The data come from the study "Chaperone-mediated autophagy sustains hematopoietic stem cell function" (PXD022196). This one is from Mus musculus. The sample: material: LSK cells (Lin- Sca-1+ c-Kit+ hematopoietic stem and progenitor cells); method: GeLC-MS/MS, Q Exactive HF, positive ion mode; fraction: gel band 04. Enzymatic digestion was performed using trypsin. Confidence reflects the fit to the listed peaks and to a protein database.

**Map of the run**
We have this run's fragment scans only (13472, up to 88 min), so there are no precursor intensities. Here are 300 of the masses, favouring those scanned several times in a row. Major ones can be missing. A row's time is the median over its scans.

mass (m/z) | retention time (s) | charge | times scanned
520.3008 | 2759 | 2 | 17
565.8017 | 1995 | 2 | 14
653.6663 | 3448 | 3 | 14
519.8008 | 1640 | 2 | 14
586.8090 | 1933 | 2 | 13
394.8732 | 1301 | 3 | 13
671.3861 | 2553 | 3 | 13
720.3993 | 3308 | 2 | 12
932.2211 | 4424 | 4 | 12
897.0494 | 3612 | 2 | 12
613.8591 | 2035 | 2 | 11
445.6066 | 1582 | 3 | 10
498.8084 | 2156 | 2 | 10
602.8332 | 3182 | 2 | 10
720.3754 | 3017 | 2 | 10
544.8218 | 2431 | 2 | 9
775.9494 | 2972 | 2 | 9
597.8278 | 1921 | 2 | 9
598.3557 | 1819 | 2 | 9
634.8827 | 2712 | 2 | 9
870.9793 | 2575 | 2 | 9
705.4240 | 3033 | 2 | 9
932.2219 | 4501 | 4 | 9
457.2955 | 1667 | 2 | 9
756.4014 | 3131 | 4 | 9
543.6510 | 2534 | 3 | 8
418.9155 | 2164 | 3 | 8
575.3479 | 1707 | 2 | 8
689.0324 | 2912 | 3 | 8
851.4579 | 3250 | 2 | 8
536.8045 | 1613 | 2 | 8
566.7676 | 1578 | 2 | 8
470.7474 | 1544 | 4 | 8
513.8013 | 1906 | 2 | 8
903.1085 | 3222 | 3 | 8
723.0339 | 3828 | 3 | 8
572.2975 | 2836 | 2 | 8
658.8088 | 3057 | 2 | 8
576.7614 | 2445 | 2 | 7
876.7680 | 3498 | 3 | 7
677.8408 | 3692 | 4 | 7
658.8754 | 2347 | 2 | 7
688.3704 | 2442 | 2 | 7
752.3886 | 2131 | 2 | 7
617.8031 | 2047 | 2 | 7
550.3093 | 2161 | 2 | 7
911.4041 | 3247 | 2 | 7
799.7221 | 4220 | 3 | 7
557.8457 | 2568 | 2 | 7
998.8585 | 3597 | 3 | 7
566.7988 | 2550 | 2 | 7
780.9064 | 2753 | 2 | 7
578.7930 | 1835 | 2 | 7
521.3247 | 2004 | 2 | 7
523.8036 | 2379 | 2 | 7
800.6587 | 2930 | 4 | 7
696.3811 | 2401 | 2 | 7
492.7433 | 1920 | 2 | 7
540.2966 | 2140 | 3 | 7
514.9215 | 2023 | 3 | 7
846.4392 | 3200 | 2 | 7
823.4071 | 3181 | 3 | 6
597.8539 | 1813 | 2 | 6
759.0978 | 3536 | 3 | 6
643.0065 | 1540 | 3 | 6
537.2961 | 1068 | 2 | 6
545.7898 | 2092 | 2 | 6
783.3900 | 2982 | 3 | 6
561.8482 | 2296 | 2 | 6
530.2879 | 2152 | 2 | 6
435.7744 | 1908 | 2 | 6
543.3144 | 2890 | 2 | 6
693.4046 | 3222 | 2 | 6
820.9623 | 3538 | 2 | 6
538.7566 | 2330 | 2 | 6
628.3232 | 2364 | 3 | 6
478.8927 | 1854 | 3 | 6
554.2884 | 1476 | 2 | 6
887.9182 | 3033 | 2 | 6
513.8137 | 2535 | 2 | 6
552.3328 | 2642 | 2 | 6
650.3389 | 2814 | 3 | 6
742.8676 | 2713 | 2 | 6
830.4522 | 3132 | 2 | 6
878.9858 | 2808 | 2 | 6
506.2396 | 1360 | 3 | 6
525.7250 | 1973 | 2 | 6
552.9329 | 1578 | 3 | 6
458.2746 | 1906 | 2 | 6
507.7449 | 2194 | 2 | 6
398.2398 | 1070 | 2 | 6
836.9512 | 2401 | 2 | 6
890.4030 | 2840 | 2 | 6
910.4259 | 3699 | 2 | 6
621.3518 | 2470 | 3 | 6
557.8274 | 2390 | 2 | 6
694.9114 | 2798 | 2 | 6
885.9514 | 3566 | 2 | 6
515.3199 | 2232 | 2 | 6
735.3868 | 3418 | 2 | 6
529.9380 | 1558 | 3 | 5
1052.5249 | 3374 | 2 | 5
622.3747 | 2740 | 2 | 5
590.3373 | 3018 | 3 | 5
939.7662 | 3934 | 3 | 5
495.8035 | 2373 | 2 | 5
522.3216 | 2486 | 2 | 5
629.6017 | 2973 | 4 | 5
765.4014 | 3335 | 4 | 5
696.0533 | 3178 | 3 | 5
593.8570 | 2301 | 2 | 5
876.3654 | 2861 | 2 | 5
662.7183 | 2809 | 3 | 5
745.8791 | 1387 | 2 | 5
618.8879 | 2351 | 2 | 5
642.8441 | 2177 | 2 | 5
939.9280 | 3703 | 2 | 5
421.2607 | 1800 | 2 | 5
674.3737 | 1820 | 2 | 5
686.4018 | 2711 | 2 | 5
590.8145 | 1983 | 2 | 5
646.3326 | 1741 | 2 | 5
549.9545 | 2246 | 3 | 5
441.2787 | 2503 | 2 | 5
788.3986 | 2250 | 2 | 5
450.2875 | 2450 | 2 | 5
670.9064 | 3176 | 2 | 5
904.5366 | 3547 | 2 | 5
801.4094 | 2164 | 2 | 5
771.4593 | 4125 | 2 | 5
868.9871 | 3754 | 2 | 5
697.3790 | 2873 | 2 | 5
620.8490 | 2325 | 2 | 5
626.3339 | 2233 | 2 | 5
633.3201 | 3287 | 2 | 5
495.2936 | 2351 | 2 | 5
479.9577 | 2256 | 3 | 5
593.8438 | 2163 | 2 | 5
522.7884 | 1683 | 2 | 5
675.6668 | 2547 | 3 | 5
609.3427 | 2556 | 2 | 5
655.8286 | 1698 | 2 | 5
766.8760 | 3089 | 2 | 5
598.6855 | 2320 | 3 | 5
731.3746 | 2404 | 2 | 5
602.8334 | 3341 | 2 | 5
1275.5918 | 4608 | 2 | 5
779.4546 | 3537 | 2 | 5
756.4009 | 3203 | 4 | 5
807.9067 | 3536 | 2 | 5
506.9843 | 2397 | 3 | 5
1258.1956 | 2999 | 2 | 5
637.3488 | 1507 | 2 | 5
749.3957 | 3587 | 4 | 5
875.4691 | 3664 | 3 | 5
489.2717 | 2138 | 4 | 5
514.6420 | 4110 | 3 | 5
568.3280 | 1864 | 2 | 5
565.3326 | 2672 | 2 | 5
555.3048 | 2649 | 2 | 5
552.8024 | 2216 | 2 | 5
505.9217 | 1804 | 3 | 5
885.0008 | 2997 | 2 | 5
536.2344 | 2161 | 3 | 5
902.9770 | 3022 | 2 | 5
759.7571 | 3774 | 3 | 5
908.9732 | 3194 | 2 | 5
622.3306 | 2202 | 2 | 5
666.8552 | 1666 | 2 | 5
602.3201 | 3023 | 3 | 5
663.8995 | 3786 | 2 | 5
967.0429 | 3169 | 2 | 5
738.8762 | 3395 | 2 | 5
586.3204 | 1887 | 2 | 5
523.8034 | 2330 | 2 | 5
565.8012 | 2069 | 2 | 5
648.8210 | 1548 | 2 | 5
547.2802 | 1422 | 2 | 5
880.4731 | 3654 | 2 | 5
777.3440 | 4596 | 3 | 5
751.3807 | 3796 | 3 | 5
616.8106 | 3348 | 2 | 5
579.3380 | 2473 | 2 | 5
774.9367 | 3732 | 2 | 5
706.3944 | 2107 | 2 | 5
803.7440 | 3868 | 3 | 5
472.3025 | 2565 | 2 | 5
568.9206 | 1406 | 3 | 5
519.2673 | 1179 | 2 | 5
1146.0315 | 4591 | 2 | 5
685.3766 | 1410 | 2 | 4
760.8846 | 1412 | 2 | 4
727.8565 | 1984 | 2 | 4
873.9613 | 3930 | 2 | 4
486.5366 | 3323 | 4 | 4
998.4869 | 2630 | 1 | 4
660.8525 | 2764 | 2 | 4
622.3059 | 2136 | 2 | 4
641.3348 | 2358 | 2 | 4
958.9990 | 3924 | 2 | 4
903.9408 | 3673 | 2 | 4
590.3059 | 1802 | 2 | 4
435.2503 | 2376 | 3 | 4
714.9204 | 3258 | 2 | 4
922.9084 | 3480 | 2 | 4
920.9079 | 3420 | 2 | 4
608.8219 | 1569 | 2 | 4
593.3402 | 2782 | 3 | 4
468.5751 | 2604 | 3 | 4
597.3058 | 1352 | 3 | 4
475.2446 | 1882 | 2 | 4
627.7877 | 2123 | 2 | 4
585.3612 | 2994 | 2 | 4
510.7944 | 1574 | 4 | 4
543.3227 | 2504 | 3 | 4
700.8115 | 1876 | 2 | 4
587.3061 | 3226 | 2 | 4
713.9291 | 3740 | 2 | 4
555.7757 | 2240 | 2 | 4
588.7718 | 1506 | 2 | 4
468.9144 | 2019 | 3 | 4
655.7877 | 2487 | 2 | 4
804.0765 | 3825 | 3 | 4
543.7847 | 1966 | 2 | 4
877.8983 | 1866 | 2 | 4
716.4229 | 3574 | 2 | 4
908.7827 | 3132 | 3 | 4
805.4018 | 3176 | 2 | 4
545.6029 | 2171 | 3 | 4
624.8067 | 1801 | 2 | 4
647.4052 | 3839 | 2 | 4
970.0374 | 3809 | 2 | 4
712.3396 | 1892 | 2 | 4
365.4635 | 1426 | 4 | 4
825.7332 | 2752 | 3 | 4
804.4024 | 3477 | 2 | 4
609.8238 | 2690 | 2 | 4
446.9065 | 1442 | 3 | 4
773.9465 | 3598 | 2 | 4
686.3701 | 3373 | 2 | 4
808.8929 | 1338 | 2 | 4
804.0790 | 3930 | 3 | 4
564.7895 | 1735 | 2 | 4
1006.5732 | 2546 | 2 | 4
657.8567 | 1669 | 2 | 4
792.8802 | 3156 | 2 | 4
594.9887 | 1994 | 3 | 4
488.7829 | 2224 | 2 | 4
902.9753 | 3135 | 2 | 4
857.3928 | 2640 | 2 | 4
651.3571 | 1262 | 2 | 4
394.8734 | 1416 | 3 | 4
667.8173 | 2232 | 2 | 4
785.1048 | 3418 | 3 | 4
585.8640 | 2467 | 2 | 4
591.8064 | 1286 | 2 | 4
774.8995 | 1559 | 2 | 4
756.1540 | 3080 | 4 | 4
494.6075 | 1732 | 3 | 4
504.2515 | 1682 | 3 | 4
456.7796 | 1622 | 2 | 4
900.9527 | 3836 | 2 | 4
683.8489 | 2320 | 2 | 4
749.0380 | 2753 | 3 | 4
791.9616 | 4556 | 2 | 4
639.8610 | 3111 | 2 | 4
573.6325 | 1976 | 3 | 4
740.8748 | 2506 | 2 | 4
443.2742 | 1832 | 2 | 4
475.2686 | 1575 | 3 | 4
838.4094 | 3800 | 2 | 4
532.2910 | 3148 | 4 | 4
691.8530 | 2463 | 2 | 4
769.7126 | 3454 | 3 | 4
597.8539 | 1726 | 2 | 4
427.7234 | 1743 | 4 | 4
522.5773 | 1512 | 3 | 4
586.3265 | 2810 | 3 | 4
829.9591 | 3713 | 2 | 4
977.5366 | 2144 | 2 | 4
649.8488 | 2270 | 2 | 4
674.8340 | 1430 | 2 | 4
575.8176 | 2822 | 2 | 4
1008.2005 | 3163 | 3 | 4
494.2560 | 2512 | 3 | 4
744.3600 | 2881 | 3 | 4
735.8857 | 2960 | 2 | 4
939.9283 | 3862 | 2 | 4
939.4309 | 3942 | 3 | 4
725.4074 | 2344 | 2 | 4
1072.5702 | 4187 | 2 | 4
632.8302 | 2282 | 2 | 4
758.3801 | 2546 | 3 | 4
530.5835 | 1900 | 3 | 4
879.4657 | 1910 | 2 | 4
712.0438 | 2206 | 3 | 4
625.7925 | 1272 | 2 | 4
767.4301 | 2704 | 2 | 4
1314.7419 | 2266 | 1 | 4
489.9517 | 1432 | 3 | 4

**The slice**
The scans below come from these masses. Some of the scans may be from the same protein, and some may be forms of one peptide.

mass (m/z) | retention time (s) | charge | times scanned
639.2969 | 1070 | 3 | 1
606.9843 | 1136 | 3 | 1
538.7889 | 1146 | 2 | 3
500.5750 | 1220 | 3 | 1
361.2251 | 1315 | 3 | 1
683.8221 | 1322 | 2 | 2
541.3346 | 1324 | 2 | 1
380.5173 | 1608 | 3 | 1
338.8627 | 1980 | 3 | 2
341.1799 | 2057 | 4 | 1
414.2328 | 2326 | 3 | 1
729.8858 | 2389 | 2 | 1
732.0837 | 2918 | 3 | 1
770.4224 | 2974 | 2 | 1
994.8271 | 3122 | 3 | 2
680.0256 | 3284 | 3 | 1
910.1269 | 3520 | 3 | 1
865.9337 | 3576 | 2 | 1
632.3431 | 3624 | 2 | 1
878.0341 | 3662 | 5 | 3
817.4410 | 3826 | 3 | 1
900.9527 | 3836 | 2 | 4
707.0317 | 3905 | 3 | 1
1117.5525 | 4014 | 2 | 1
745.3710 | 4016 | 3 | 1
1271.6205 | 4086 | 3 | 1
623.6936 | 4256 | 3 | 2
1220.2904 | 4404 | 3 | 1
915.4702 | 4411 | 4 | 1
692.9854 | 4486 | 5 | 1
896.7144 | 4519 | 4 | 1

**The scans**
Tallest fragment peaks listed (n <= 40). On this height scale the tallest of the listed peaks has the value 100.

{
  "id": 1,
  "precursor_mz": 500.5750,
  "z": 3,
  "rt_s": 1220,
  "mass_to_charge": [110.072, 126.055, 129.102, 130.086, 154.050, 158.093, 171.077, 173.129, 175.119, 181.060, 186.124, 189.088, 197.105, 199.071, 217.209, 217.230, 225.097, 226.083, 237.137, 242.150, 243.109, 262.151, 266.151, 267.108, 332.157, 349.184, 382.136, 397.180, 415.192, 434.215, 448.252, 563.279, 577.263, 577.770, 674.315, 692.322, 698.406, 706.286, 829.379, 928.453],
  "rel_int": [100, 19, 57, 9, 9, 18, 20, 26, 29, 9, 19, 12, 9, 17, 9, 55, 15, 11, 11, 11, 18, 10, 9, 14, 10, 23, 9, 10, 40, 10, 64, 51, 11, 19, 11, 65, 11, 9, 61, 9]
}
Suggested sequence: ESLQNVHEDVSSR (prob. 99%)
Protein: Arsenite methyltransferase (As3mt, Q91WU5)
Assignments:
| m/z | ion |
|---|---|
| 110.072 | immonium H |
| 158.093 | y1-NH3 |
| 175.119 | y1 |
| 189.088 | a2 |
| 199.071 | b2-H2O |
| 237.137 | int. VH |
| 242.150 | int. LQ |
| 243.109 | int. QN |
| 262.151 | y2 |
| 267.108 | int. HE |
| 332.157 | y3-NH3 |
| 349.184 | y3 |
| 382.136 | int. HED |
| 415.192 | y7++ |
| 448.252 | y4 |
| 563.279 | y5 |
| 577.263 | y10-NH3++ |
| 674.315 | y6-H2O |
| 692.322 | y6 |
| 829.379 | y7 |
| 928.453 | y8 |

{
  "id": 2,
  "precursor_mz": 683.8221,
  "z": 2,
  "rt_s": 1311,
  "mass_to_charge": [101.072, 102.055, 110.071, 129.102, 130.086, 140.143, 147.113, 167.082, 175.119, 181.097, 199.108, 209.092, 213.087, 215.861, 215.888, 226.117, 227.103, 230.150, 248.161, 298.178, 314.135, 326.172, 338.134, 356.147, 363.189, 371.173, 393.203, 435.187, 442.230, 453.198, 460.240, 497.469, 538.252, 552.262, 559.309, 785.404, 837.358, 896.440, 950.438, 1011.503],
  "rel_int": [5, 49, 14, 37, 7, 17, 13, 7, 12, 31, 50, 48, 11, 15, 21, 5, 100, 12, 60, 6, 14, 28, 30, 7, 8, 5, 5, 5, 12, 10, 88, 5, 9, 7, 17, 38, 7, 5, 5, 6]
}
Suggested sequence: EPEPEPEVPDTK (prob. 99%)
Protein: Small ribosomal subunit protein uS5m (Mrps5, Q99N87)
Assignments:
| m/z | ion |
|---|---|
| 102.055 | a1 |
| 129.102 | y1-H2O |
| 130.086 | y1-NH3 |
| 147.113 | y1 |
| 199.108 | a2 |
| 209.092 | b2-H2O |
| 213.087 | int. PD |
| 227.103 | b2 |
| 230.150 | y2-H2O |
| 248.161 | y2 |
| 314.135 | int. PDT |
| 326.172 | int. PEV |
| 338.134 | b3-H2O |
| 356.147 | b3 |
| 363.189 | y3 |
| 393.203 | y7++ |
| 435.187 | b4-H2O |
| 442.230 | y4-H2O |
| 453.198 | b4 |
| 460.240 | y4 |
| 538.252 | int. PEVPD |
| 559.309 | y5 |
| 785.404 | y7 |
| 896.440 | y8-H2O |
| 1011.503 | y9 |

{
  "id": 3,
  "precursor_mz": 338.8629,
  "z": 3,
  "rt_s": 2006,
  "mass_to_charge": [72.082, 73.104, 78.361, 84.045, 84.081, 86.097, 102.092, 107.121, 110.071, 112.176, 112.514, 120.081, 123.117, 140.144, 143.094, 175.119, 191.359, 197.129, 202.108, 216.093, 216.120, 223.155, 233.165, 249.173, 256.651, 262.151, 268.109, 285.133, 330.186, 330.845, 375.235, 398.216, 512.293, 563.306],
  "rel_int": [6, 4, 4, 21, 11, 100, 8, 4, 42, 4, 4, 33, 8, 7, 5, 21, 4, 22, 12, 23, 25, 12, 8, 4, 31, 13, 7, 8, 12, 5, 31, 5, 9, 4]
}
Suggested sequence: ELLFHISR (prob. 99%)
Protein: Caspase-8 (Casp8, O89110)
Assignments:
| m/z | ion |
|---|---|
| 84.045 | immonium E-H2O |
| 86.097 | immonium L/I |
| 110.071 | immonium H |
| 120.081 | immonium F |
| 175.119 | y1 |
| 256.651 | y4++ |
| 262.151 | y2 |
| 285.133 | int. FH |
| 330.186 | y5++ |
| 375.235 | y3 |
| 398.216 | int. LFH |
| 512.293 | y4 |

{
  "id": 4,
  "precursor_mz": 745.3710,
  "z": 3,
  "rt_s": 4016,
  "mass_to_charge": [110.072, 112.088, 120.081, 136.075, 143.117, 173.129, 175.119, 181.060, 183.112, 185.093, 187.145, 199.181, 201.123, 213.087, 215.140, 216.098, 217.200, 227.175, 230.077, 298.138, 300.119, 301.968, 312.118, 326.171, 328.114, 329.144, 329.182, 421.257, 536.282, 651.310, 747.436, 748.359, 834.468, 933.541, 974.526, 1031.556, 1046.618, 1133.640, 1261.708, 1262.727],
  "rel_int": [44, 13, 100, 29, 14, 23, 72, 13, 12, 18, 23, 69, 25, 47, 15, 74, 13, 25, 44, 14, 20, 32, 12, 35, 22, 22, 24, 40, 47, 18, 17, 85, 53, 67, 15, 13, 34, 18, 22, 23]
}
Suggested sequence: NDVFDSLGISPDLLPDDFVR (prob. 90%)
Protein: SUMO-activating enzyme subunit 1 (Sae1, Q9R1T2)
Assignments:
| m/z | ion |
|---|---|
| 120.081 | immonium F |
| 175.119 | y1 |
| 230.077 | b2 |
| 300.119 | int. SPD |
| 312.118 | b3-NH3 |
| 326.171 | int. PDL |
| 328.114 | int. PDD |
| 329.144 | b3 |
| 421.257 | y3 |
| 536.282 | y4 |
| 651.310 | y5 |
| 748.359 | y6 |
| 974.526 | y8 |
Likely co-fragmented peptide: LISQIVSSITASLR, 2+, precursor 744.44. Ions: b2 227.175, y7 747.436, y8 834.468, y9 933.541, y10 1046.618, y12 1261.708

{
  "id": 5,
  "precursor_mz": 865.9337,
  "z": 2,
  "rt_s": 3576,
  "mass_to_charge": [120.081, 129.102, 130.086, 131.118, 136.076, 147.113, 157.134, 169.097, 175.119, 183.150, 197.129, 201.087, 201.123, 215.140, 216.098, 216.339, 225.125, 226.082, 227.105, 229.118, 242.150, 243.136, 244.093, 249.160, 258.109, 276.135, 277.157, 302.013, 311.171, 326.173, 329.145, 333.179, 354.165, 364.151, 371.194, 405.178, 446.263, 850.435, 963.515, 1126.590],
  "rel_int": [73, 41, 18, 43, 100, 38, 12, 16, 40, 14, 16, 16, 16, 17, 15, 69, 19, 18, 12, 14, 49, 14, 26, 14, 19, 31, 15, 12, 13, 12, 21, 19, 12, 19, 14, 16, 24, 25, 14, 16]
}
Suggested sequence: LQEAYYIFQELADK (prob. 99%)
Protein: Coatomer subunit epsilon (Cope, O89079)
Assignments:
| m/z | ion |
|---|---|
| 120.081 | immonium F |
| 129.102 | y1-H2O |
| 130.086 | y1-NH3 |
| 136.076 | immonium Y |
| 147.113 | y1 |
| 201.087 | int. EA |
| 215.140 | int. EL-CO |
| 225.125 | b2-NH3 |
| 242.150 | b2 |
| 243.136 | int. EL |
| 249.160 | int. YI-CO |
| 258.109 | int. QE |
| 276.135 | int. FQ |
| 277.157 | int. YI |
| 329.145 | int. QEA |
| 333.179 | y3 |
| 354.165 | b3-NH3 |
| 364.151 | int. EAY |
| 371.194 | b3 |
| 405.178 | int. FQE |
| 446.263 | y4 |
| 850.435 | y7 |
| 963.515 | y8 |
| 1126.590 | y9 |

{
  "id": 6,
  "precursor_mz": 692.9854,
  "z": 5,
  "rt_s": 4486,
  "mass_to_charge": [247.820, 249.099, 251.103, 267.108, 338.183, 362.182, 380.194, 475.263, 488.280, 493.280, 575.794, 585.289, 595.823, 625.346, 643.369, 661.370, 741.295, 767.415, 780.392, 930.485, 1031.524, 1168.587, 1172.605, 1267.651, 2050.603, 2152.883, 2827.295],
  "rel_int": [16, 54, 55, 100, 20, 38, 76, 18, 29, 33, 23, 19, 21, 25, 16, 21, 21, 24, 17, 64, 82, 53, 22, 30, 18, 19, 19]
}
Suggested sequence: EHLLVSIPLLISHLEAESIVVHTYAAHALER (prob. 90%)
Protein: Exportin-2 (Cse1l, Q9ERK4)
Assignments:
| m/z | ion |
|---|---|
| 249.099 | b2-H2O |
| 267.108 | b2 |
| 338.183 | int. ISH |
| 362.182 | b3-H2O |
| 380.194 | b3 |
| 475.263 | b4-H2O |
| 488.280 | y4 |
| 493.280 | b4 |
| 575.794 | y10-H2O++ |
| 625.346 | y5 |
| 661.370 | b18+++ |
| 767.415 | y7 |
| 930.485 | y8 |
| 1031.524 | y9 |
| 1168.587 | y10 |
| 1267.651 | y11 |

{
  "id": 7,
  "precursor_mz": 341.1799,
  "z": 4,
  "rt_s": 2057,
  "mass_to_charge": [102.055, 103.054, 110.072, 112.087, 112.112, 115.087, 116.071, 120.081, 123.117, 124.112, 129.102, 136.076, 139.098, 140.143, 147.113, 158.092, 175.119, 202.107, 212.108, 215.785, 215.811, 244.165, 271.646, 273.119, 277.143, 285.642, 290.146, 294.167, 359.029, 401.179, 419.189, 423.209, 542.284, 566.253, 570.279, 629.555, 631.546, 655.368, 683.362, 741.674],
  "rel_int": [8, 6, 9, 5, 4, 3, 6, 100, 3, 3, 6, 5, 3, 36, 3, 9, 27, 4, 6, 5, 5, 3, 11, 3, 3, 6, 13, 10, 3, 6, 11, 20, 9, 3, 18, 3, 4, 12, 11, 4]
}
Suggested sequence: RHEFLIFEDR (prob. 99%)
Protein: Uridine 5'-monophosphate synthase (Umps, P13439)
Assignments:
| m/z | ion |
|---|---|
| 102.055 | immonium E |
| 110.072 | immonium H |
| 112.087 | immonium R-NH3 |
| 120.081 | immonium F |
| 158.092 | y1-NH3 |
| 175.119 | y1 |
| 212.108 | b3++ |
| 273.119 | y2-NH3 |
| 277.143 | b2-NH3 |
| 285.642 | b4++ |
| 290.146 | y2 |
| 294.167 | b2 |
| 401.179 | y3-H2O |
| 419.189 | y3 |
| 423.209 | b3 |
| 542.284 | a4 |
| 566.253 | y4 |
| 570.279 | b4 |
| 655.368 | a5 |
| 683.362 | b5 |

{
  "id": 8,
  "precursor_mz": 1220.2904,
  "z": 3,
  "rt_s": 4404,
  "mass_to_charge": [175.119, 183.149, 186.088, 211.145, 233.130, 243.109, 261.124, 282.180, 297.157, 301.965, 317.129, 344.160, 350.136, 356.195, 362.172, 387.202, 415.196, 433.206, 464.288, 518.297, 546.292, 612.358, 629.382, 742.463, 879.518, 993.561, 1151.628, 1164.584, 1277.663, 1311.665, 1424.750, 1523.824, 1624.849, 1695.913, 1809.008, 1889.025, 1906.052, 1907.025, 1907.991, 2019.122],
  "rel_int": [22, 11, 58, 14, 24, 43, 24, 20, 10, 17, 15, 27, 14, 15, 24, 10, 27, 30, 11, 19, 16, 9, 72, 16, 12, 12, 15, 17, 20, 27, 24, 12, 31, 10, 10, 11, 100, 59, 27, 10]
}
Suggested sequence: NAGISFDSVC(cam)GVPYTALPLATVIC(cam)SANHIPMLIR selected as M+1 (prob. 99%)
Protein: Uridine 5'-monophosphate synthase (Umps, P13439)
Assignments:
| m/z | ion |
|---|---|
| 175.119 | y1 |
| 183.149 | int. LP-CO |
| 186.088 | b2 |
| 211.145 | int. LP |
| 233.130 | int. PY-CO |
| 243.109 | b3 |
| 261.124 | int. PY |
| 282.180 | int. ALP |
| 317.129 | int. VC(cam)G |
| 344.160 | int. PYT-H2O |
| 350.136 | int. SFD |
| 356.195 | b4 |
| 362.172 | int. PYT |
| 433.206 | int. PYTA |
| 546.292 | int. PYTAL |
| 612.358 | y5-NH3 |
| 629.382 | y5 |
| 742.463 | y6 |
| 879.518 | y7 |
| 993.561 | y8 |
| 1151.628 | y10 |
| 1311.665 | y11 |
| 1424.750 | y12 |
| 1523.824 | y13 |
| 1624.849 | y14 |
| 1695.913 | y15 |
| 1809.008 | y16 |
| 1889.025 | y17-NH3 |
| 1906.052 | y17 |
| 2019.122 | y18 |

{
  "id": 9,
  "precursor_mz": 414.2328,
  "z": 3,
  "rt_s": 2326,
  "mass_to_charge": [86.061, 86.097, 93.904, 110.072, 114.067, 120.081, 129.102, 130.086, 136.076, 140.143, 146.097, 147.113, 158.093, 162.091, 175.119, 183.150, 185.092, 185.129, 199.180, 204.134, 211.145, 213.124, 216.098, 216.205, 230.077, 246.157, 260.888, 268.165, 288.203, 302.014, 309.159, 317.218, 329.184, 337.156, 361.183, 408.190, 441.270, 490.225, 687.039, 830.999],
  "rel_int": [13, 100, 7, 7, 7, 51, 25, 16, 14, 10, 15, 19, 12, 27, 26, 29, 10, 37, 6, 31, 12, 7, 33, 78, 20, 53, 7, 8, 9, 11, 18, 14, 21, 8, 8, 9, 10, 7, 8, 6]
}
Suggested sequence: TNIIPVIEDAR (prob. 60%); TNIIPVLEDAR (prob. 30%)
The I/L forms fit the peaks equally well.
Protein: rRNA 2'-O-methyltransferase fibrillarin (Fbl, P35550) (or a close relative)
Assignments for the first candidate:
| m/z | ion |
|---|---|
| 86.097 | immonium L/I |
| 158.093 | y1-NH3 |
| 175.119 | y1 |
| 216.098 | b2 |
| 246.157 | y2 |
| 329.184 | b3 |
| 361.183 | y3 |
| 490.225 | y4 |

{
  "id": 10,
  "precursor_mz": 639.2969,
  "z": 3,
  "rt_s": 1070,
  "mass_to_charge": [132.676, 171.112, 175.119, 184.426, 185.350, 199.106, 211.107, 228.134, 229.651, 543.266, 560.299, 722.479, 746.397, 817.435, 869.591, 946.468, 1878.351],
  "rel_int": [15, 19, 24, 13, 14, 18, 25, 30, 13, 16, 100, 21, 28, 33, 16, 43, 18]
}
Suggested sequence: VQPTGDENEEASVPC(cam)KR (prob. 90%)
Protein: Ribosomal oxygenase 2 (Riox2, Q8CD15)
Assignments:
| m/z | ion |
|---|---|
| 171.112 | int. PT-CO |
| 175.119 | y1 |
| 199.106 | int. PT |
| 211.107 | b2-NH3 |
| 228.134 | b2 |
| 543.266 | y4-NH3 |
| 560.299 | y4 |
| 746.397 | y6 |
| 817.435 | y7 |
| 946.468 | y8 |

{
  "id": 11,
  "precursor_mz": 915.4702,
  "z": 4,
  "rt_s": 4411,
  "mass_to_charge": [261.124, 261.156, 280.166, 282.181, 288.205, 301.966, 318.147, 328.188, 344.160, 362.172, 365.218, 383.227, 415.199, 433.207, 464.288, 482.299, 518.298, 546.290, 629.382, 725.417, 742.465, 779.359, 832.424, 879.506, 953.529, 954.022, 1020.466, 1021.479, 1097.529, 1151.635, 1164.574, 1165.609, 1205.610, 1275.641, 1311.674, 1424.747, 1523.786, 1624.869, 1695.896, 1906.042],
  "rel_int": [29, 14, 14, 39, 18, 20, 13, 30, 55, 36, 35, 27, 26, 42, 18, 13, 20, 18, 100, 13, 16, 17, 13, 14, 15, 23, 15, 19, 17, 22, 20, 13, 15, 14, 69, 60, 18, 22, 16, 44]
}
Suggested sequence: NAGISFDSVC(cam)GVPYTALPLATVIC(cam)SANHIPMLIR selected as M+1 (prob. 85%)
Protein: Uridine 5'-monophosphate synthase (Umps, P13439)
Assignments:
| m/z | ion |
|---|---|
| 282.181 | int. ALP |
| 288.205 | y2 |
| 344.160 | int. PYT-H2O |
| 362.172 | int. PYT |
| 383.227 | int. TALP |
| 433.207 | int. PYTA |
| 482.299 | int. PLATV |
| 546.290 | int. PYTAL |
| 629.382 | y5 |
| 742.465 | y6 |
| 879.506 | y7 |
| 953.529 | y17++ |
| 954.022 | y17++ isotope |
| 1151.635 | y10 |
| 1311.674 | y11 |
| 1424.747 | y12 |
| 1624.869 | y14 |
| 1695.896 | y15 |
| 1906.042 | y17 |

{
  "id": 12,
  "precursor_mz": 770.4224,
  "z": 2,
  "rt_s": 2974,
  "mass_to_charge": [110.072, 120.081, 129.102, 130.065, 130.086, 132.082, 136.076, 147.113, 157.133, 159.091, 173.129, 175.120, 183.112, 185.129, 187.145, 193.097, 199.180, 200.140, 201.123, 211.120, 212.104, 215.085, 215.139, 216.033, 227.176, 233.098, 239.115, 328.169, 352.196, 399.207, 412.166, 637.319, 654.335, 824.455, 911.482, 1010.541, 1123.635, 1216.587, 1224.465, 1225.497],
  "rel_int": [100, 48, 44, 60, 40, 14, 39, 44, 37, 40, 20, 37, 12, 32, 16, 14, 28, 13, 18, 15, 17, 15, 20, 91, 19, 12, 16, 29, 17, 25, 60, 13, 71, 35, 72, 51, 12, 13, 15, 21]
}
Suggested sequence: AIMTLVSGIPMGPPR (prob. 99%)
Protein: N-acetylneuraminate lyase (Npl, Q9DCJ9)
Assignments:
| m/z | ion |
|---|---|
| 157.133 | a2 |
| 175.120 | y1 |
| 185.129 | b2 |
| 352.196 | y3-NH3 |
| 399.207 | b4-H2O |
| 637.319 | y6-NH3 |
| 654.335 | y6 |
| 824.455 | y8 |
| 911.482 | y9 |
| 1010.541 | y10 |
| 1123.635 | y11 |

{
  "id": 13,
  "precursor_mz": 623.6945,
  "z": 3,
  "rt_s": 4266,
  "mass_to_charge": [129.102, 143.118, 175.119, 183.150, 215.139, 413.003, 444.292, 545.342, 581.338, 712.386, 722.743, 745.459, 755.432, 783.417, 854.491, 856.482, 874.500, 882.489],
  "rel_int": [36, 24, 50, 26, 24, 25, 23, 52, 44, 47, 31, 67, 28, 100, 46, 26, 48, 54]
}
Suggested sequence: ERPVVMAVLESLTGVLR (prob. 99%)
Protein: Importin-4 (Ipo4, Q8VI75)
Assignments:
| m/z | ion |
|---|---|
| 175.119 | y1 |
| 215.139 | int. LT |
| 444.292 | y4 |
| 545.342 | y5 |
| 581.338 | b5 |
| 712.386 | b6 |
| 745.459 | y7 |
| 783.417 | b7 |
| 854.491 | a8 |
| 856.482 | y8-H2O |
| 874.500 | y8 |
| 882.489 | b8 |

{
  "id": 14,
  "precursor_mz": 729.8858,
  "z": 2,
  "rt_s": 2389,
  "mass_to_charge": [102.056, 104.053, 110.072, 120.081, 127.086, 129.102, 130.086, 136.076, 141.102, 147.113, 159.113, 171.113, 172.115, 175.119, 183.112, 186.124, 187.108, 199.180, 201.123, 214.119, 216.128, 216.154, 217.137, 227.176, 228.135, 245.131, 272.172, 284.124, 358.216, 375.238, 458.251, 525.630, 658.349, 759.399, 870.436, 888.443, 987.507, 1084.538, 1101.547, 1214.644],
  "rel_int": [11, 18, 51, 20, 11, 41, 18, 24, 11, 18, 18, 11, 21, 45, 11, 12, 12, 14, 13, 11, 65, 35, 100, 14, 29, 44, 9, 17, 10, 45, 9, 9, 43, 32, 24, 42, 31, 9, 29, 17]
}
Suggested sequence: MLLNVETPADVTR (prob. 99%)
Protein: Ribosomal oxygenase 2 (Riox2, Q8CD15)
Assignments:
| m/z | ion |
|---|---|
| 102.056 | immonium E |
| 104.053 | immonium M |
| 175.119 | y1 |
| 183.112 | int. VT-H2O |
| 186.124 | int. NV-CO |
| 199.180 | int. LL-CO |
| 201.123 | int. VT |
| 214.119 | int. NV |
| 217.137 | a2 |
| 227.176 | int. LL |
| 228.135 | int. LN |
| 245.131 | b2 |
| 284.124 | int. PAD |
| 358.216 | b3 |
| 375.238 | y3 |
| 658.349 | y6 |
| 759.399 | y7 |
| 870.436 | y8-H2O |
| 888.443 | y8 |
| 987.507 | y9 |
| 1084.538 | b10 |
| 1101.547 | y10 |
| 1214.644 | y11 |

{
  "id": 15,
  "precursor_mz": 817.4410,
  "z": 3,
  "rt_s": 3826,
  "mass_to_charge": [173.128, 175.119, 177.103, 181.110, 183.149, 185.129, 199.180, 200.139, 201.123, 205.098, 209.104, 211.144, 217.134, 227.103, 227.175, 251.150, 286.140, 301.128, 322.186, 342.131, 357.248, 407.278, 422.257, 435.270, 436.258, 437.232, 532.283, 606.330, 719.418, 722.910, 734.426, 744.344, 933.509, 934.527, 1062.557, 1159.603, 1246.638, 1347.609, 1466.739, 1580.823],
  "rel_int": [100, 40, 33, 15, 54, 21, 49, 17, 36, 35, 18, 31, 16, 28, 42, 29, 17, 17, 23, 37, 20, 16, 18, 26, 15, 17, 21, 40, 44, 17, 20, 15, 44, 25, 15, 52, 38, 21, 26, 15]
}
Suggested sequence: ILAHLWHLGYSPEDVIGNIFR (prob. 99%)
Protein: Replication factor C subunit 2 (Rfc2, Q9WUK4)
Assignments:
| m/z | ion |
|---|---|
| 175.119 | y1 |
| 185.129 | int. LA |
| 199.180 | a2 |
| 209.104 | int. AH |
| 227.103 | int. PE |
| 227.175 | b2 |
| 251.150 | int. HL |
| 322.186 | y2 |
| 342.131 | int. PED |
| 407.278 | a4 |
| 435.270 | b4 |
| 436.258 | b7++ |
| 532.283 | y4-NH3 |
| 606.330 | y5 |
| 719.418 | y6 |
| 734.426 | b6 |
| 933.509 | y8 |
| 1062.557 | y9 |
| 1159.603 | y10 |
| 1246.638 | y11 |
| 1466.739 | y13 |

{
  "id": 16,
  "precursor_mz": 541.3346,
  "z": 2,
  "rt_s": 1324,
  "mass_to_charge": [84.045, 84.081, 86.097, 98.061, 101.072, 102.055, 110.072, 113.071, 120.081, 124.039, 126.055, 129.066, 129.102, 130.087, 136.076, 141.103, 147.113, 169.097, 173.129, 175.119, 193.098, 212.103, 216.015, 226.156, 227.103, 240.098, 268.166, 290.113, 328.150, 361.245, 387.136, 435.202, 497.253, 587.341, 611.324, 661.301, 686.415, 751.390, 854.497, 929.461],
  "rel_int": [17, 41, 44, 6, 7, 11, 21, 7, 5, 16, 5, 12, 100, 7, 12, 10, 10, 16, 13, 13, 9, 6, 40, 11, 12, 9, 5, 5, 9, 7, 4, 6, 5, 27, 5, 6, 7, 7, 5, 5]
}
Suggested sequence: KVPAVPETLK (prob. 99%)
Protein: Large ribosomal subunit protein uL30 (Rpl7, P14148)
Assignments:
| m/z | ion |
|---|---|
| 84.045 | immonium E-H2O |
| 84.081 | immonium K-NH3 |
| 86.097 | immonium L/I |
| 102.055 | immonium E |
| 129.102 | y1-H2O |
| 130.087 | y1-NH3 |
| 147.113 | y1 |
| 361.245 | y3 |
| 587.341 | y5 |
| 686.415 | y6 |
| 854.497 | y8 |

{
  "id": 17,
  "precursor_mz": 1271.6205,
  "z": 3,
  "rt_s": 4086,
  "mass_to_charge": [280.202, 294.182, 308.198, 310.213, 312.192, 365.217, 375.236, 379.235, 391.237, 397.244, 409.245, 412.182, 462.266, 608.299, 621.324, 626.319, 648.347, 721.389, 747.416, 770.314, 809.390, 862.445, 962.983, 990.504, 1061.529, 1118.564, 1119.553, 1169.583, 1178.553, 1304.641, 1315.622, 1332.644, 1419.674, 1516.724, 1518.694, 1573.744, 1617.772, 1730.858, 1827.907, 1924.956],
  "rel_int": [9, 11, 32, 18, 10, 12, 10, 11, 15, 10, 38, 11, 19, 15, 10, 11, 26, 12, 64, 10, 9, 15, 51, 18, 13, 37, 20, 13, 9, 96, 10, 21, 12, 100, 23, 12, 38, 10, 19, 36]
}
Suggested sequence: SN(deam)GLGPVLSGNTAYPVISC(cam)PPITPDWGAQDVWSSLR (prob. 90%)
Protein: Bifunctional phosphoribosylaminoimidazole carboxylase/phosphoribosylaminoimidazole succinocarboxamide synthetase (Paics, Q9DCL9)
Assignments:
| m/z | ion |
|---|---|
| 294.182 | int. PIT-H2O |
| 308.198 | int. PPI |
| 310.213 | int. PVL |
| 312.192 | int. PIT |
| 375.236 | y3 |
| 397.244 | int. PVLS |
| 409.245 | int. PPIT |
| 412.182 | b5-H2O |
| 462.266 | y4 |
| 608.299 | b7-H2O |
| 621.324 | int. PPITPD |
| 626.319 | b7 |
| 648.347 | y5 |
| 721.389 | b8-H2O |
| 747.416 | y6 |
| 809.390 | y14++ |
| 862.445 | y7 |
| 962.983 | y17++ |
| 990.504 | y8 |
| 1061.529 | y9 |
| 1118.564 | y10 |
| 1169.583 | b13 |
| 1304.641 | y11 |
| 1315.622 | b14-NH3 |
| 1332.644 | b14 |
| 1419.674 | y12 |
| 1516.724 | y13 |
| 1617.772 | y14 |
| 1730.858 | y15 |
| 1827.907 | y16 |
| 1924.956 | y17 |

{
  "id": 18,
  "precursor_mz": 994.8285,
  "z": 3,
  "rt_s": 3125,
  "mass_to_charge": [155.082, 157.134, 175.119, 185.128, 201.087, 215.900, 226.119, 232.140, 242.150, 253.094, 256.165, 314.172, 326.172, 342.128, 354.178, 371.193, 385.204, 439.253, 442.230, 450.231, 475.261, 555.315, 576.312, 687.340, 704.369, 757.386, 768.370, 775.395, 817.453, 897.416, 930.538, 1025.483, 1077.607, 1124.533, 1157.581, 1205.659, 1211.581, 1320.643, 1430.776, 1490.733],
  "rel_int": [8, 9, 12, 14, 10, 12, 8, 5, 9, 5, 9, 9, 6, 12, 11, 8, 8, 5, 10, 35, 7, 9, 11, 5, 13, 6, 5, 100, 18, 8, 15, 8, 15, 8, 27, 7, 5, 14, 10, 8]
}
Suggested sequence: GLTMLDHEQVSPEDPGAQFLIQTGSVGR (prob. 99%)
Protein: SUMO-activating enzyme subunit 1 (Sae1, Q9R1T2)
Assignments:
| m/z | ion |
|---|---|
| 175.119 | y1 |
| 226.119 | int. PGA |
| 232.140 | y2 |
| 342.128 | int. PED |
| 354.178 | int. PGAQ |
| 475.261 | y5 |
| 576.312 | y6 |
| 687.340 | y7-NH3 |
| 704.369 | y7 |
| 768.370 | b7 |
| 817.453 | y8 |
| 897.416 | b8 |
| 930.538 | y9 |
| 1025.483 | b9 |
| 1077.607 | y10 |
| 1124.533 | b10 |
| 1205.659 | y11 |
| 1211.581 | b11 |
| 1430.776 | y14 |
Likely co-fragmented peptide: AIAELGIYPAVDPLDSTSR, 2+, precursor 994.52. Ions: b2 185.128, b3 256.165, y4 450.231, b6 555.315, y7 775.395, y11 1157.581, y12 1320.643

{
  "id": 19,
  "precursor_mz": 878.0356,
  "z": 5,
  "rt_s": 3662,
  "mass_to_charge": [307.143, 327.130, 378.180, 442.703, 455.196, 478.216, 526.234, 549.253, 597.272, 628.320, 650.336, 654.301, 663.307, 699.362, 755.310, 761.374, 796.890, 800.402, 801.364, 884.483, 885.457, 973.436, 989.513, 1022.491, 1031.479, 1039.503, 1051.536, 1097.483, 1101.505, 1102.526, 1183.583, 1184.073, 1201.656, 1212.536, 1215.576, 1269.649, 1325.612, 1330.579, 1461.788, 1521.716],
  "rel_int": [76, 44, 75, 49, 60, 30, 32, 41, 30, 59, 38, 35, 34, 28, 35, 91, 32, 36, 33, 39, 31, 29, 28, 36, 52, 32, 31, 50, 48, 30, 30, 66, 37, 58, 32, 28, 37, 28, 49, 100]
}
Suggested sequence: no peptide assigned

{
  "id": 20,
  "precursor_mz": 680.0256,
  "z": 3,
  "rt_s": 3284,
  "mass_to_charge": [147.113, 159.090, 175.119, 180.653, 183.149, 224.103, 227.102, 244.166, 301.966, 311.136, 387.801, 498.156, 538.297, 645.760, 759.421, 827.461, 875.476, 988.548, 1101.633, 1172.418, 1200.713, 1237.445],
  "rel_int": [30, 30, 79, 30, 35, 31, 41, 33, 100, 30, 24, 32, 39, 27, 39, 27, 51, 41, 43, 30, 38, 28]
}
Suggested sequence: ATSAYNTEVLLSHLSYLR (prob. 90%)
Protein: Friend leukemia integration 1 transcription factor (Fli1, P26323)
Assignments:
| m/z | ion |
|---|---|
| 175.119 | y1 |
| 538.297 | y4 |
| 875.476 | y7 |
| 988.548 | y8 |
| 1101.633 | y9 |
| 1200.713 | y10 |

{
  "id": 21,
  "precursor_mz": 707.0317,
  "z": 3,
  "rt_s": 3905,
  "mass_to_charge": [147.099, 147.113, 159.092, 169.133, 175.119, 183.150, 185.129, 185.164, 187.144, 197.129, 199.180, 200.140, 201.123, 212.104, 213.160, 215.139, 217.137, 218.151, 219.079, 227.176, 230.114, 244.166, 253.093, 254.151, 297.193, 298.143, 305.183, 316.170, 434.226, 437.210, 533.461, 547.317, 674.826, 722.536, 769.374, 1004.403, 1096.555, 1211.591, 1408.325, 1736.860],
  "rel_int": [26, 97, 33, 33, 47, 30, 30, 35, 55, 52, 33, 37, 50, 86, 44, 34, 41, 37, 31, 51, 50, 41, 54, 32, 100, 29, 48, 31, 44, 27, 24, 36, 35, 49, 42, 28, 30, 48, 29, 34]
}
Suggested sequence: AGTLIMALHDASDYLLESAK (prob. 90%)
Protein: Ceramide synthase 2 (Cers2, Q924Z4)
Assignments:
| m/z | ion |
|---|---|
| 147.113 | y1 |
| 200.140 | y2-H2O |
| 201.123 | y2-NH3 |
| 212.104 | b3-H2O |
| 218.151 | y2 |
| 230.114 | b3 |
| 305.183 | y3 |
| 316.170 | int. IMA |
| 434.226 | y4 |
| 674.826 | y12++ |
| 1096.555 | y10 |
| 1211.591 | y11 |

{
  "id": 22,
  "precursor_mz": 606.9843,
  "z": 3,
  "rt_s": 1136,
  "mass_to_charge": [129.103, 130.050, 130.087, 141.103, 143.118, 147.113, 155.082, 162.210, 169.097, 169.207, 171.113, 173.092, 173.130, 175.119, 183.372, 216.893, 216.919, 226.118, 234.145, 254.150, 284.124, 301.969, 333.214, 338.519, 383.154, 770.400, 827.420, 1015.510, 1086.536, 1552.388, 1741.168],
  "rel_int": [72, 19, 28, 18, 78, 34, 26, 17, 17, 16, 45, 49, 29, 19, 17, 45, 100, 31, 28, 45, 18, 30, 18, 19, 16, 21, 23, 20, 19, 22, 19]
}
Suggested sequence: VATVPQHATSGPGPADVSK (prob. 90%)
Protein: Filamin-A (Flna, Q8BTM8)
Assignments:
| m/z | ion |
|---|---|
| 129.103 | y1-H2O |
| 130.087 | y1-NH3 |
| 143.118 | a2 |
| 147.113 | y1 |
| 171.113 | b2 |
| 226.118 | int. GPA |
| 234.145 | y2 |
| 254.150 | b3-H2O |
| 284.124 | int. PAD |
| 333.214 | y3 |
| 770.400 | y8 |
| 827.420 | y9 |
| 1015.510 | y11 |
| 1086.536 | y12 |

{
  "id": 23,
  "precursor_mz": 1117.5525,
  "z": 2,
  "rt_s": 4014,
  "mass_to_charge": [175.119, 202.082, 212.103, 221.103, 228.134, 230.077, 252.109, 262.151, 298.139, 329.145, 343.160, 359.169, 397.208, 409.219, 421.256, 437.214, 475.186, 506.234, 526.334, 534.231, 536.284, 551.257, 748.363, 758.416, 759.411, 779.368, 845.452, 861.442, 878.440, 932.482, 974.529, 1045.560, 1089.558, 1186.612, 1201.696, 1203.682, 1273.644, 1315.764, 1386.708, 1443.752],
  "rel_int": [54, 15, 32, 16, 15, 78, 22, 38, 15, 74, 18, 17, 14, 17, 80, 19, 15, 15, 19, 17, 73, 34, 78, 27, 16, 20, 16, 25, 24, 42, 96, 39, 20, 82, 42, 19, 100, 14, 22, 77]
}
Same neutral mass as scan 4, in a different charge state and at about the same time. The peaks in common include that scan's b2, b3, y1, y3, y4, y6 and y8.
Suggested sequence: NDVFDSLGISPDLLPDDFVR (prob. 99%)
Protein: SUMO-activating enzyme subunit 1 (Sae1, Q9R1T2)
Assignments:
| m/z | ion |
|---|---|
| 175.119 | y1 |
| 202.082 | a2 |
| 230.077 | b2 |
| 329.145 | b3 |
| 421.256 | y3 |
| 536.284 | y4 |
| 748.363 | y6 |
| 861.442 | y7 |
| 974.529 | y8 |
| 1089.558 | y9 |
| 1186.612 | y10 |
| 1273.644 | y11 |
| 1443.752 | y13 |

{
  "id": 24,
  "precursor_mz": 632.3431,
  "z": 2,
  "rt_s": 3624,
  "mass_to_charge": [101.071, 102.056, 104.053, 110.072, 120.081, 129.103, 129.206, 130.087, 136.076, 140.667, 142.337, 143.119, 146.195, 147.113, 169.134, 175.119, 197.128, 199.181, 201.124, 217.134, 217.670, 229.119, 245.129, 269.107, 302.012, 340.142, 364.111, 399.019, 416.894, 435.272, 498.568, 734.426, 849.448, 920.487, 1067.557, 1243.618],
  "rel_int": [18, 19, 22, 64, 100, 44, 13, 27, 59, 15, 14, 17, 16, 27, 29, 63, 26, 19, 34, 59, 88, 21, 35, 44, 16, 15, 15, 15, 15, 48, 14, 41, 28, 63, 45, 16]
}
Suggested sequence: VPFADALDLFR (prob. 99%)
Protein: DNA primase large subunit (Prim2, P33610)
Assignments:
| m/z | ion |
|---|---|
| 120.081 | immonium F |
| 169.134 | a2 |
| 175.119 | y1 |
| 197.128 | b2 |
| 435.272 | y3 |
| 734.426 | y6 |
| 849.448 | y7 |
| 920.487 | y8 |
| 1067.557 | y9 |

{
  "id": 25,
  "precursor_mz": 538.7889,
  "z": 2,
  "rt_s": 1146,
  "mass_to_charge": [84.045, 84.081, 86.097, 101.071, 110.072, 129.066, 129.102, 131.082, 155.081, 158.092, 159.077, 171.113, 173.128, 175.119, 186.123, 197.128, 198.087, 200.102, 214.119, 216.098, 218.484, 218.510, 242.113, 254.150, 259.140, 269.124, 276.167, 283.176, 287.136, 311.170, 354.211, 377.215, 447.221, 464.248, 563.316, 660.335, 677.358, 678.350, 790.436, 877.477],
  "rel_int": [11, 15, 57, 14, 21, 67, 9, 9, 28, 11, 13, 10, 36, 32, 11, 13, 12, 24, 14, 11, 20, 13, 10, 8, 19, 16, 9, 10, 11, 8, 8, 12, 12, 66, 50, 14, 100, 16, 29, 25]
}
Suggested sequence: AGASLNVSTTR (prob. 99%)
Protein: Ankyrin repeat domain-containing protein 10 (Ankrd10, Q99LW0)
Assignments:
| m/z | ion |
|---|---|
| 86.097 | immonium L/I |
| 101.071 | a2 |
| 129.066 | b2 |
| 131.082 | int. AS-CO |
| 158.092 | y1-NH3 |
| 159.077 | int. AS |
| 175.119 | y1 |
| 186.123 | int. NV-CO |
| 198.087 | int. GAS-H2O |
| 200.102 | b3 |
| 214.119 | int. NV |
| 216.098 | int. GAS |
| 259.140 | y2-NH3 |
| 269.124 | b4-H2O |
| 276.167 | y2 |
| 287.136 | b4 |
| 377.215 | y3 |
| 447.221 | y4-NH3 |
| 464.248 | y4 |
| 563.316 | y5 |
| 660.335 | y6-NH3 |
| 677.358 | y6 |
| 790.436 | y7 |
| 877.477 | y8 |

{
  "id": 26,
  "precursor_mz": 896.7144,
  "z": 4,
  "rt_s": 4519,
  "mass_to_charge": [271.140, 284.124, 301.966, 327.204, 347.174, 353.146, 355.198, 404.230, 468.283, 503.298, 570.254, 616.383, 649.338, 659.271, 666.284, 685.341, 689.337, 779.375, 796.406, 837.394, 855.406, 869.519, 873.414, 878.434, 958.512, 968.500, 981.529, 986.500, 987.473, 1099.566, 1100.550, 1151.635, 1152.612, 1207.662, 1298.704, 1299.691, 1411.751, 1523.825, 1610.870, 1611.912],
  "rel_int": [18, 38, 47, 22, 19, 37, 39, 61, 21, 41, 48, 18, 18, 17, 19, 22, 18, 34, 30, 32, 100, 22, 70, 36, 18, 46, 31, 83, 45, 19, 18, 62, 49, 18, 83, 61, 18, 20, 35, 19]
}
Suggested sequence: LPSGIGC(cam)STILSPEGSAQFAAQIFGLNNHLVWAK (prob. 90%)
Protein: Bifunctional phosphoribosylaminoimidazole carboxylase/phosphoribosylaminoimidazole succinocarboxamide synthetase (Paics, Q9DCL9)
Assignments:
| m/z | ion |
|---|---|
| 271.140 | int. AAQ |
| 284.124 | int. PEG |
| 327.204 | a4 |
| 347.174 | int. AQF |
| 355.198 | b4 |
| 404.230 | y3 |
| 468.283 | b5 |
| 503.298 | y4 |
| 570.254 | int. PEGSAQ |
| 616.383 | y5 |
| 685.341 | b7 |
| 855.406 | b9-H2O |
| 873.414 | b9 |
| 981.529 | y8 |
| 986.500 | b10 |
| 1151.635 | y10 |
| 1298.704 | y11 |
| 1299.691 | y24++ |
| 1610.870 | y14 |

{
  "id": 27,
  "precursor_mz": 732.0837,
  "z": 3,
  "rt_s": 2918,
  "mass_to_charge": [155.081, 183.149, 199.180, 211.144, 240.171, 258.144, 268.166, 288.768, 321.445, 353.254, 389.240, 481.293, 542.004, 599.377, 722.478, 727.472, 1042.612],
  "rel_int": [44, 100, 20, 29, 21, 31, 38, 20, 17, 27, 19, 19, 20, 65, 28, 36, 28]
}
Suggested sequence: IGPILDNSTLQSEVKPILEK (prob. 90%)
Protein: Serine/threonine-protein phosphatase 2A 65 kDa regulatory subunit A alpha isoform (Ppp2r1a, Q76MZ3)
Assignments:
| m/z | ion |
|---|---|
| 155.081 | int. GP |
| 183.149 | int. PI-CO |
| 211.144 | int. PI |
| 240.171 | a3 |
| 258.144 | y2-H2O |
| 268.166 | b3 |
| 389.240 | y3 |
| 599.377 | y5 |
| 727.472 | y6 |
| 1042.612 | y9 |

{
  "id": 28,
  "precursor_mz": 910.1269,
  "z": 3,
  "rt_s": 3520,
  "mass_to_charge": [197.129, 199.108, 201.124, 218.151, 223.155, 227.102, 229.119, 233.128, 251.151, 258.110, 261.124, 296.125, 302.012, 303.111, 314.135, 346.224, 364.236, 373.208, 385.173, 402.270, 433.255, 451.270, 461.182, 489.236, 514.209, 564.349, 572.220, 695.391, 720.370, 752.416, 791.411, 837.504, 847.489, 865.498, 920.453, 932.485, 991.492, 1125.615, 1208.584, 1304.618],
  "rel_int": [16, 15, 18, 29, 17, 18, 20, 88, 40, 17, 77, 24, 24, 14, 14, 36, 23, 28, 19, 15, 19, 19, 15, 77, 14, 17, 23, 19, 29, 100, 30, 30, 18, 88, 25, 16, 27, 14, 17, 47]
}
Suggested sequence: HLLSLMGIPYLDAPSEAEASC(cam)AALAK (prob. 99%)
Protein: Flap endonuclease 1 (Fen1, P39749)
Assignments:
| m/z | ion |
|---|---|
| 201.124 | y2-NH3 |
| 218.151 | y2 |
| 223.155 | a2 |
| 229.119 | int. LD |
| 233.128 | int. PY-CO |
| 251.151 | b2 |
| 261.124 | int. PY |
| 296.125 | int. PSE-H2O |
| 303.111 | int. C(cam)AA |
| 314.135 | int. PSE |
| 346.224 | b3-H2O |
| 364.236 | b3 |
| 385.173 | int. APSE |
| 402.270 | y4 |
| 433.255 | b8++ |
| 451.270 | b4 |
| 489.236 | int. PYLD |
| 564.349 | b5 |
| 695.391 | b6 |
| 720.370 | y7 |
| 752.416 | b7 |
| 791.411 | y8 |
| 837.504 | a8 |
| 847.489 | b8-H2O |
| 865.498 | b8 |
| 920.453 | y9 |
| 991.492 | y10 |
| 1125.615 | b10 |
| 1304.618 | y13 |

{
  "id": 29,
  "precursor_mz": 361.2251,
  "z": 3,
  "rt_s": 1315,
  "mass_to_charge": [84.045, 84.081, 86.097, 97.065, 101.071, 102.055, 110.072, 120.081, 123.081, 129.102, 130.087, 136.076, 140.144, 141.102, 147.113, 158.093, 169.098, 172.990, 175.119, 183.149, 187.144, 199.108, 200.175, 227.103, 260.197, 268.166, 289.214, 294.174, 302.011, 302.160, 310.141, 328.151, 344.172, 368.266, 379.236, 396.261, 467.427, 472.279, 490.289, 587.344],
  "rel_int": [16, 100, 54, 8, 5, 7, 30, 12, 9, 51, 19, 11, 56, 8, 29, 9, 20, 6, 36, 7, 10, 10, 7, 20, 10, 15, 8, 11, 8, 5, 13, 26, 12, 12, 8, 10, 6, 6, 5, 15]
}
Suggested sequence: KVPAVPETLK (prob. 99%)
Protein: Large ribosomal subunit protein uL30 (Rpl7, P14148)
Assignments:
| m/z | ion |
|---|---|
| 84.045 | immonium E-H2O |
| 84.081 | immonium K-NH3 |
| 86.097 | immonium L/I |
| 102.055 | immonium E |
| 129.102 | y1-H2O |
| 130.087 | y1-NH3 |
| 147.113 | y1 |
| 200.175 | a2 |
| 260.197 | y2 |
| 268.166 | int. VPA |
| 294.174 | y5++ |
| 310.141 | int. PET-H2O |
| 328.151 | int. PET |
| 368.266 | a4 |
| 379.236 | b4-NH3 |
| 396.261 | b4 |
| 472.279 | y4-H2O |
| 490.289 | y4 |
| 587.344 | y5 |

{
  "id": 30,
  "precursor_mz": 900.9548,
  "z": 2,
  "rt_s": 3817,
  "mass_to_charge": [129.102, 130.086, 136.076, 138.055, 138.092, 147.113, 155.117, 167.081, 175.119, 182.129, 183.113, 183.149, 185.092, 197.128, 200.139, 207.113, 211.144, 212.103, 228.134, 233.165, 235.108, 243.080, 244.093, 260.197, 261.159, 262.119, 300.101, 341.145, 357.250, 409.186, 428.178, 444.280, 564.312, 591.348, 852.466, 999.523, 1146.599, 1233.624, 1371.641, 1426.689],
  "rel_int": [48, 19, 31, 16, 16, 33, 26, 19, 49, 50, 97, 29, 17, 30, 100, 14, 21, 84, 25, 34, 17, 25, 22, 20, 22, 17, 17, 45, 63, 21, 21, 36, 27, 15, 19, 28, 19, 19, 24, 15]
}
Suggested sequence: QVPNESFFNFFSPLK (prob. 99%)
Protein: Nucleosome assembly protein 1-like 4 (Nap1l4, Q78ZA7)
Assignments:
| m/z | ion |
|---|---|
| 129.102 | y1-H2O |
| 130.086 | y1-NH3 |
| 147.113 | y1 |
| 200.139 | a2 |
| 228.134 | b2 |
| 260.197 | y2 |
| 341.145 | int. PNE |
| 357.250 | y3 |
| 409.186 | int. FFN |
| 428.178 | int. PNES |
| 444.280 | y4 |
| 591.348 | y5 |
| 852.466 | y7 |
| 999.523 | y8 |
| 1146.599 | y9 |
| 1233.624 | y10 |

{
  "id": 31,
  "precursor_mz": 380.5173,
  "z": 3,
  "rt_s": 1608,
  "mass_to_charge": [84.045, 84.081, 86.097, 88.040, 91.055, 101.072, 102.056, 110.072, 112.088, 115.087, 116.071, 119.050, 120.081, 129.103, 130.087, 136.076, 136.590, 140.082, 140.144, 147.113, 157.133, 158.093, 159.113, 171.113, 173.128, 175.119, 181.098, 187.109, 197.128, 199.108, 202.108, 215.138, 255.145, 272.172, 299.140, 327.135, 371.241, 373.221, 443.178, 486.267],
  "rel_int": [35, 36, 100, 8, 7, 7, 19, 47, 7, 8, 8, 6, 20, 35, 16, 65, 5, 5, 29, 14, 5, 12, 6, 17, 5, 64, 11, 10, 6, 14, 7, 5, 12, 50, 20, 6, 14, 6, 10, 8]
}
Suggested sequence: YYPTEDVPR (prob. 99%)
Protein: Large ribosomal subunit protein eL6 (Rpl6, P47911)
Assignments:
| m/z | ion |
|---|---|
| 84.045 | immonium E-H2O |
| 88.040 | immonium D |
| 102.056 | immonium E |
| 112.088 | immonium R-NH3 |
| 136.076 | immonium Y |
| 136.590 | y2++ |
| 158.093 | y1-NH3 |
| 175.119 | y1 |
| 255.145 | y2-NH3 |
| 272.172 | y2 |
| 299.140 | a2 |
| 327.135 | b2 |
| 371.241 | y3 |
| 443.178 | int. PTED |
| 486.267 | y4 |

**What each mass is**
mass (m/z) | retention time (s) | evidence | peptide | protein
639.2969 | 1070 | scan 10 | VQPTGDENEEASVPC(cam)KR | Riox2
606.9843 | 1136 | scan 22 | VATVPQHATSGPGPADVSK | Flna
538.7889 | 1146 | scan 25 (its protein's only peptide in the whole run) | AGASLNVSTTR | Ankrd10 (rests on one peptide)
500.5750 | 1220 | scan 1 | ESLQNVHEDVSSR | As3mt
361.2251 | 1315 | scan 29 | KVPAVPETLK | Rpl7
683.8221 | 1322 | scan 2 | EPEPEPEVPDTK | Mrps5
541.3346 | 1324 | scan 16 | KVPAVPETLK | Rpl7
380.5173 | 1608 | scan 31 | YYPTEDVPR | Rpl6
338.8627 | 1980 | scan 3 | ELLFHISR | Casp8
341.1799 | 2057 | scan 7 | RHEFLIFEDR | Umps
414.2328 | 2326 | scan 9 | TNIIPVIEDAR (I or L uncertain) | Fbl (or a close relative)
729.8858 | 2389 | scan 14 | MLLNVETPADVTR | Riox2
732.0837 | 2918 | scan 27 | IGPILDNSTLQSEVKPILEK | Ppp2r1a
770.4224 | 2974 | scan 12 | AIMTLVSGIPMGPPR | Npl
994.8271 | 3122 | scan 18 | GLTMLDHEQVSPEDPGAQFLIQTGSVGR | Sae1
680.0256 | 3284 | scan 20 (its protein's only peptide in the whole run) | ATSAYNTEVLLSHLSYLR | Fli1 (rests on one peptide)
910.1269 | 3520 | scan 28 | HLLSLMGIPYLDAPSEAEASC(cam)AALAK | Fen1
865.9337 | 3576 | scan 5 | LQEAYYIFQELADK | Cope
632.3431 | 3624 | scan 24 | VPFADALDLFR | Prim2
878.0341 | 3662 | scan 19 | unknown | -
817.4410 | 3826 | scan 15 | ILAHLWHLGYSPEDVIGNIFR | Rfc2
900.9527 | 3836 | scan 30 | QVPNESFFNFFSPLK | Nap1l4
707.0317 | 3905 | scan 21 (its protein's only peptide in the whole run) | AGTLIMALHDASDYLLESAK | Cers2 (rests on one peptide)
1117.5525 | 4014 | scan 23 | NDVFDSLGISPDLLPDDFVR | Sae1
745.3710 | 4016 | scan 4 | NDVFDSLGISPDLLPDDFVR | Sae1
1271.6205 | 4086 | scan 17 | SN(deam)GLGPVLSGNTAYPVISC(cam)PPITPDWGAQDVWSSLR | Paics
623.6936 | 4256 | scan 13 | ERPVVMAVLESLTGVLR | Ipo4
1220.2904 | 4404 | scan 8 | NAGISFDSVC(cam)GVPYTALPLATVIC(cam)SANHIPMLIR selected as M+1 | Umps
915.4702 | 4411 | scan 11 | NAGISFDSVC(cam)GVPYTALPLATVIC(cam)SANHIPMLIR selected as M+1 | Umps
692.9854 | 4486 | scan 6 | EHLLVSIPLLISHLEAESIVVHTYAAHALER | Cse1l
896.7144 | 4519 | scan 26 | LPSGIGC(cam)STILSPEGSAQFAAQIFGLNNHLVWAK | Paics

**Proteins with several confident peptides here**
- Scans 4, 18 and 23: 2 peptides of SUMO-activating enzyme subunit 1 (Sae1, Q9R1T2). These scans cover residues 66-93 and 278-297 of its 350 residues.
- Scans 7, 8 and 11: 2 peptides of Uridine 5'-monophosphate synthase (Umps, P13439). These scans cover residues 63-96 and 304-313 of its 481 residues.
- Scans 10 and 14: 2 peptides of Ribosomal oxygenase 2 (Riox2, Q8CD15). These scans cover residues 5-21 and 294-306 of its 465 residues.
- Scans 17 and 26: 2 peptides of Bifunctional phosphoribosylaminoimidazole carboxylase/phosphoribosylaminoimidazole succinocarboxamide synthetase (Paics, Q9DCL9). These scans cover residues 332-401 of its 425 residues.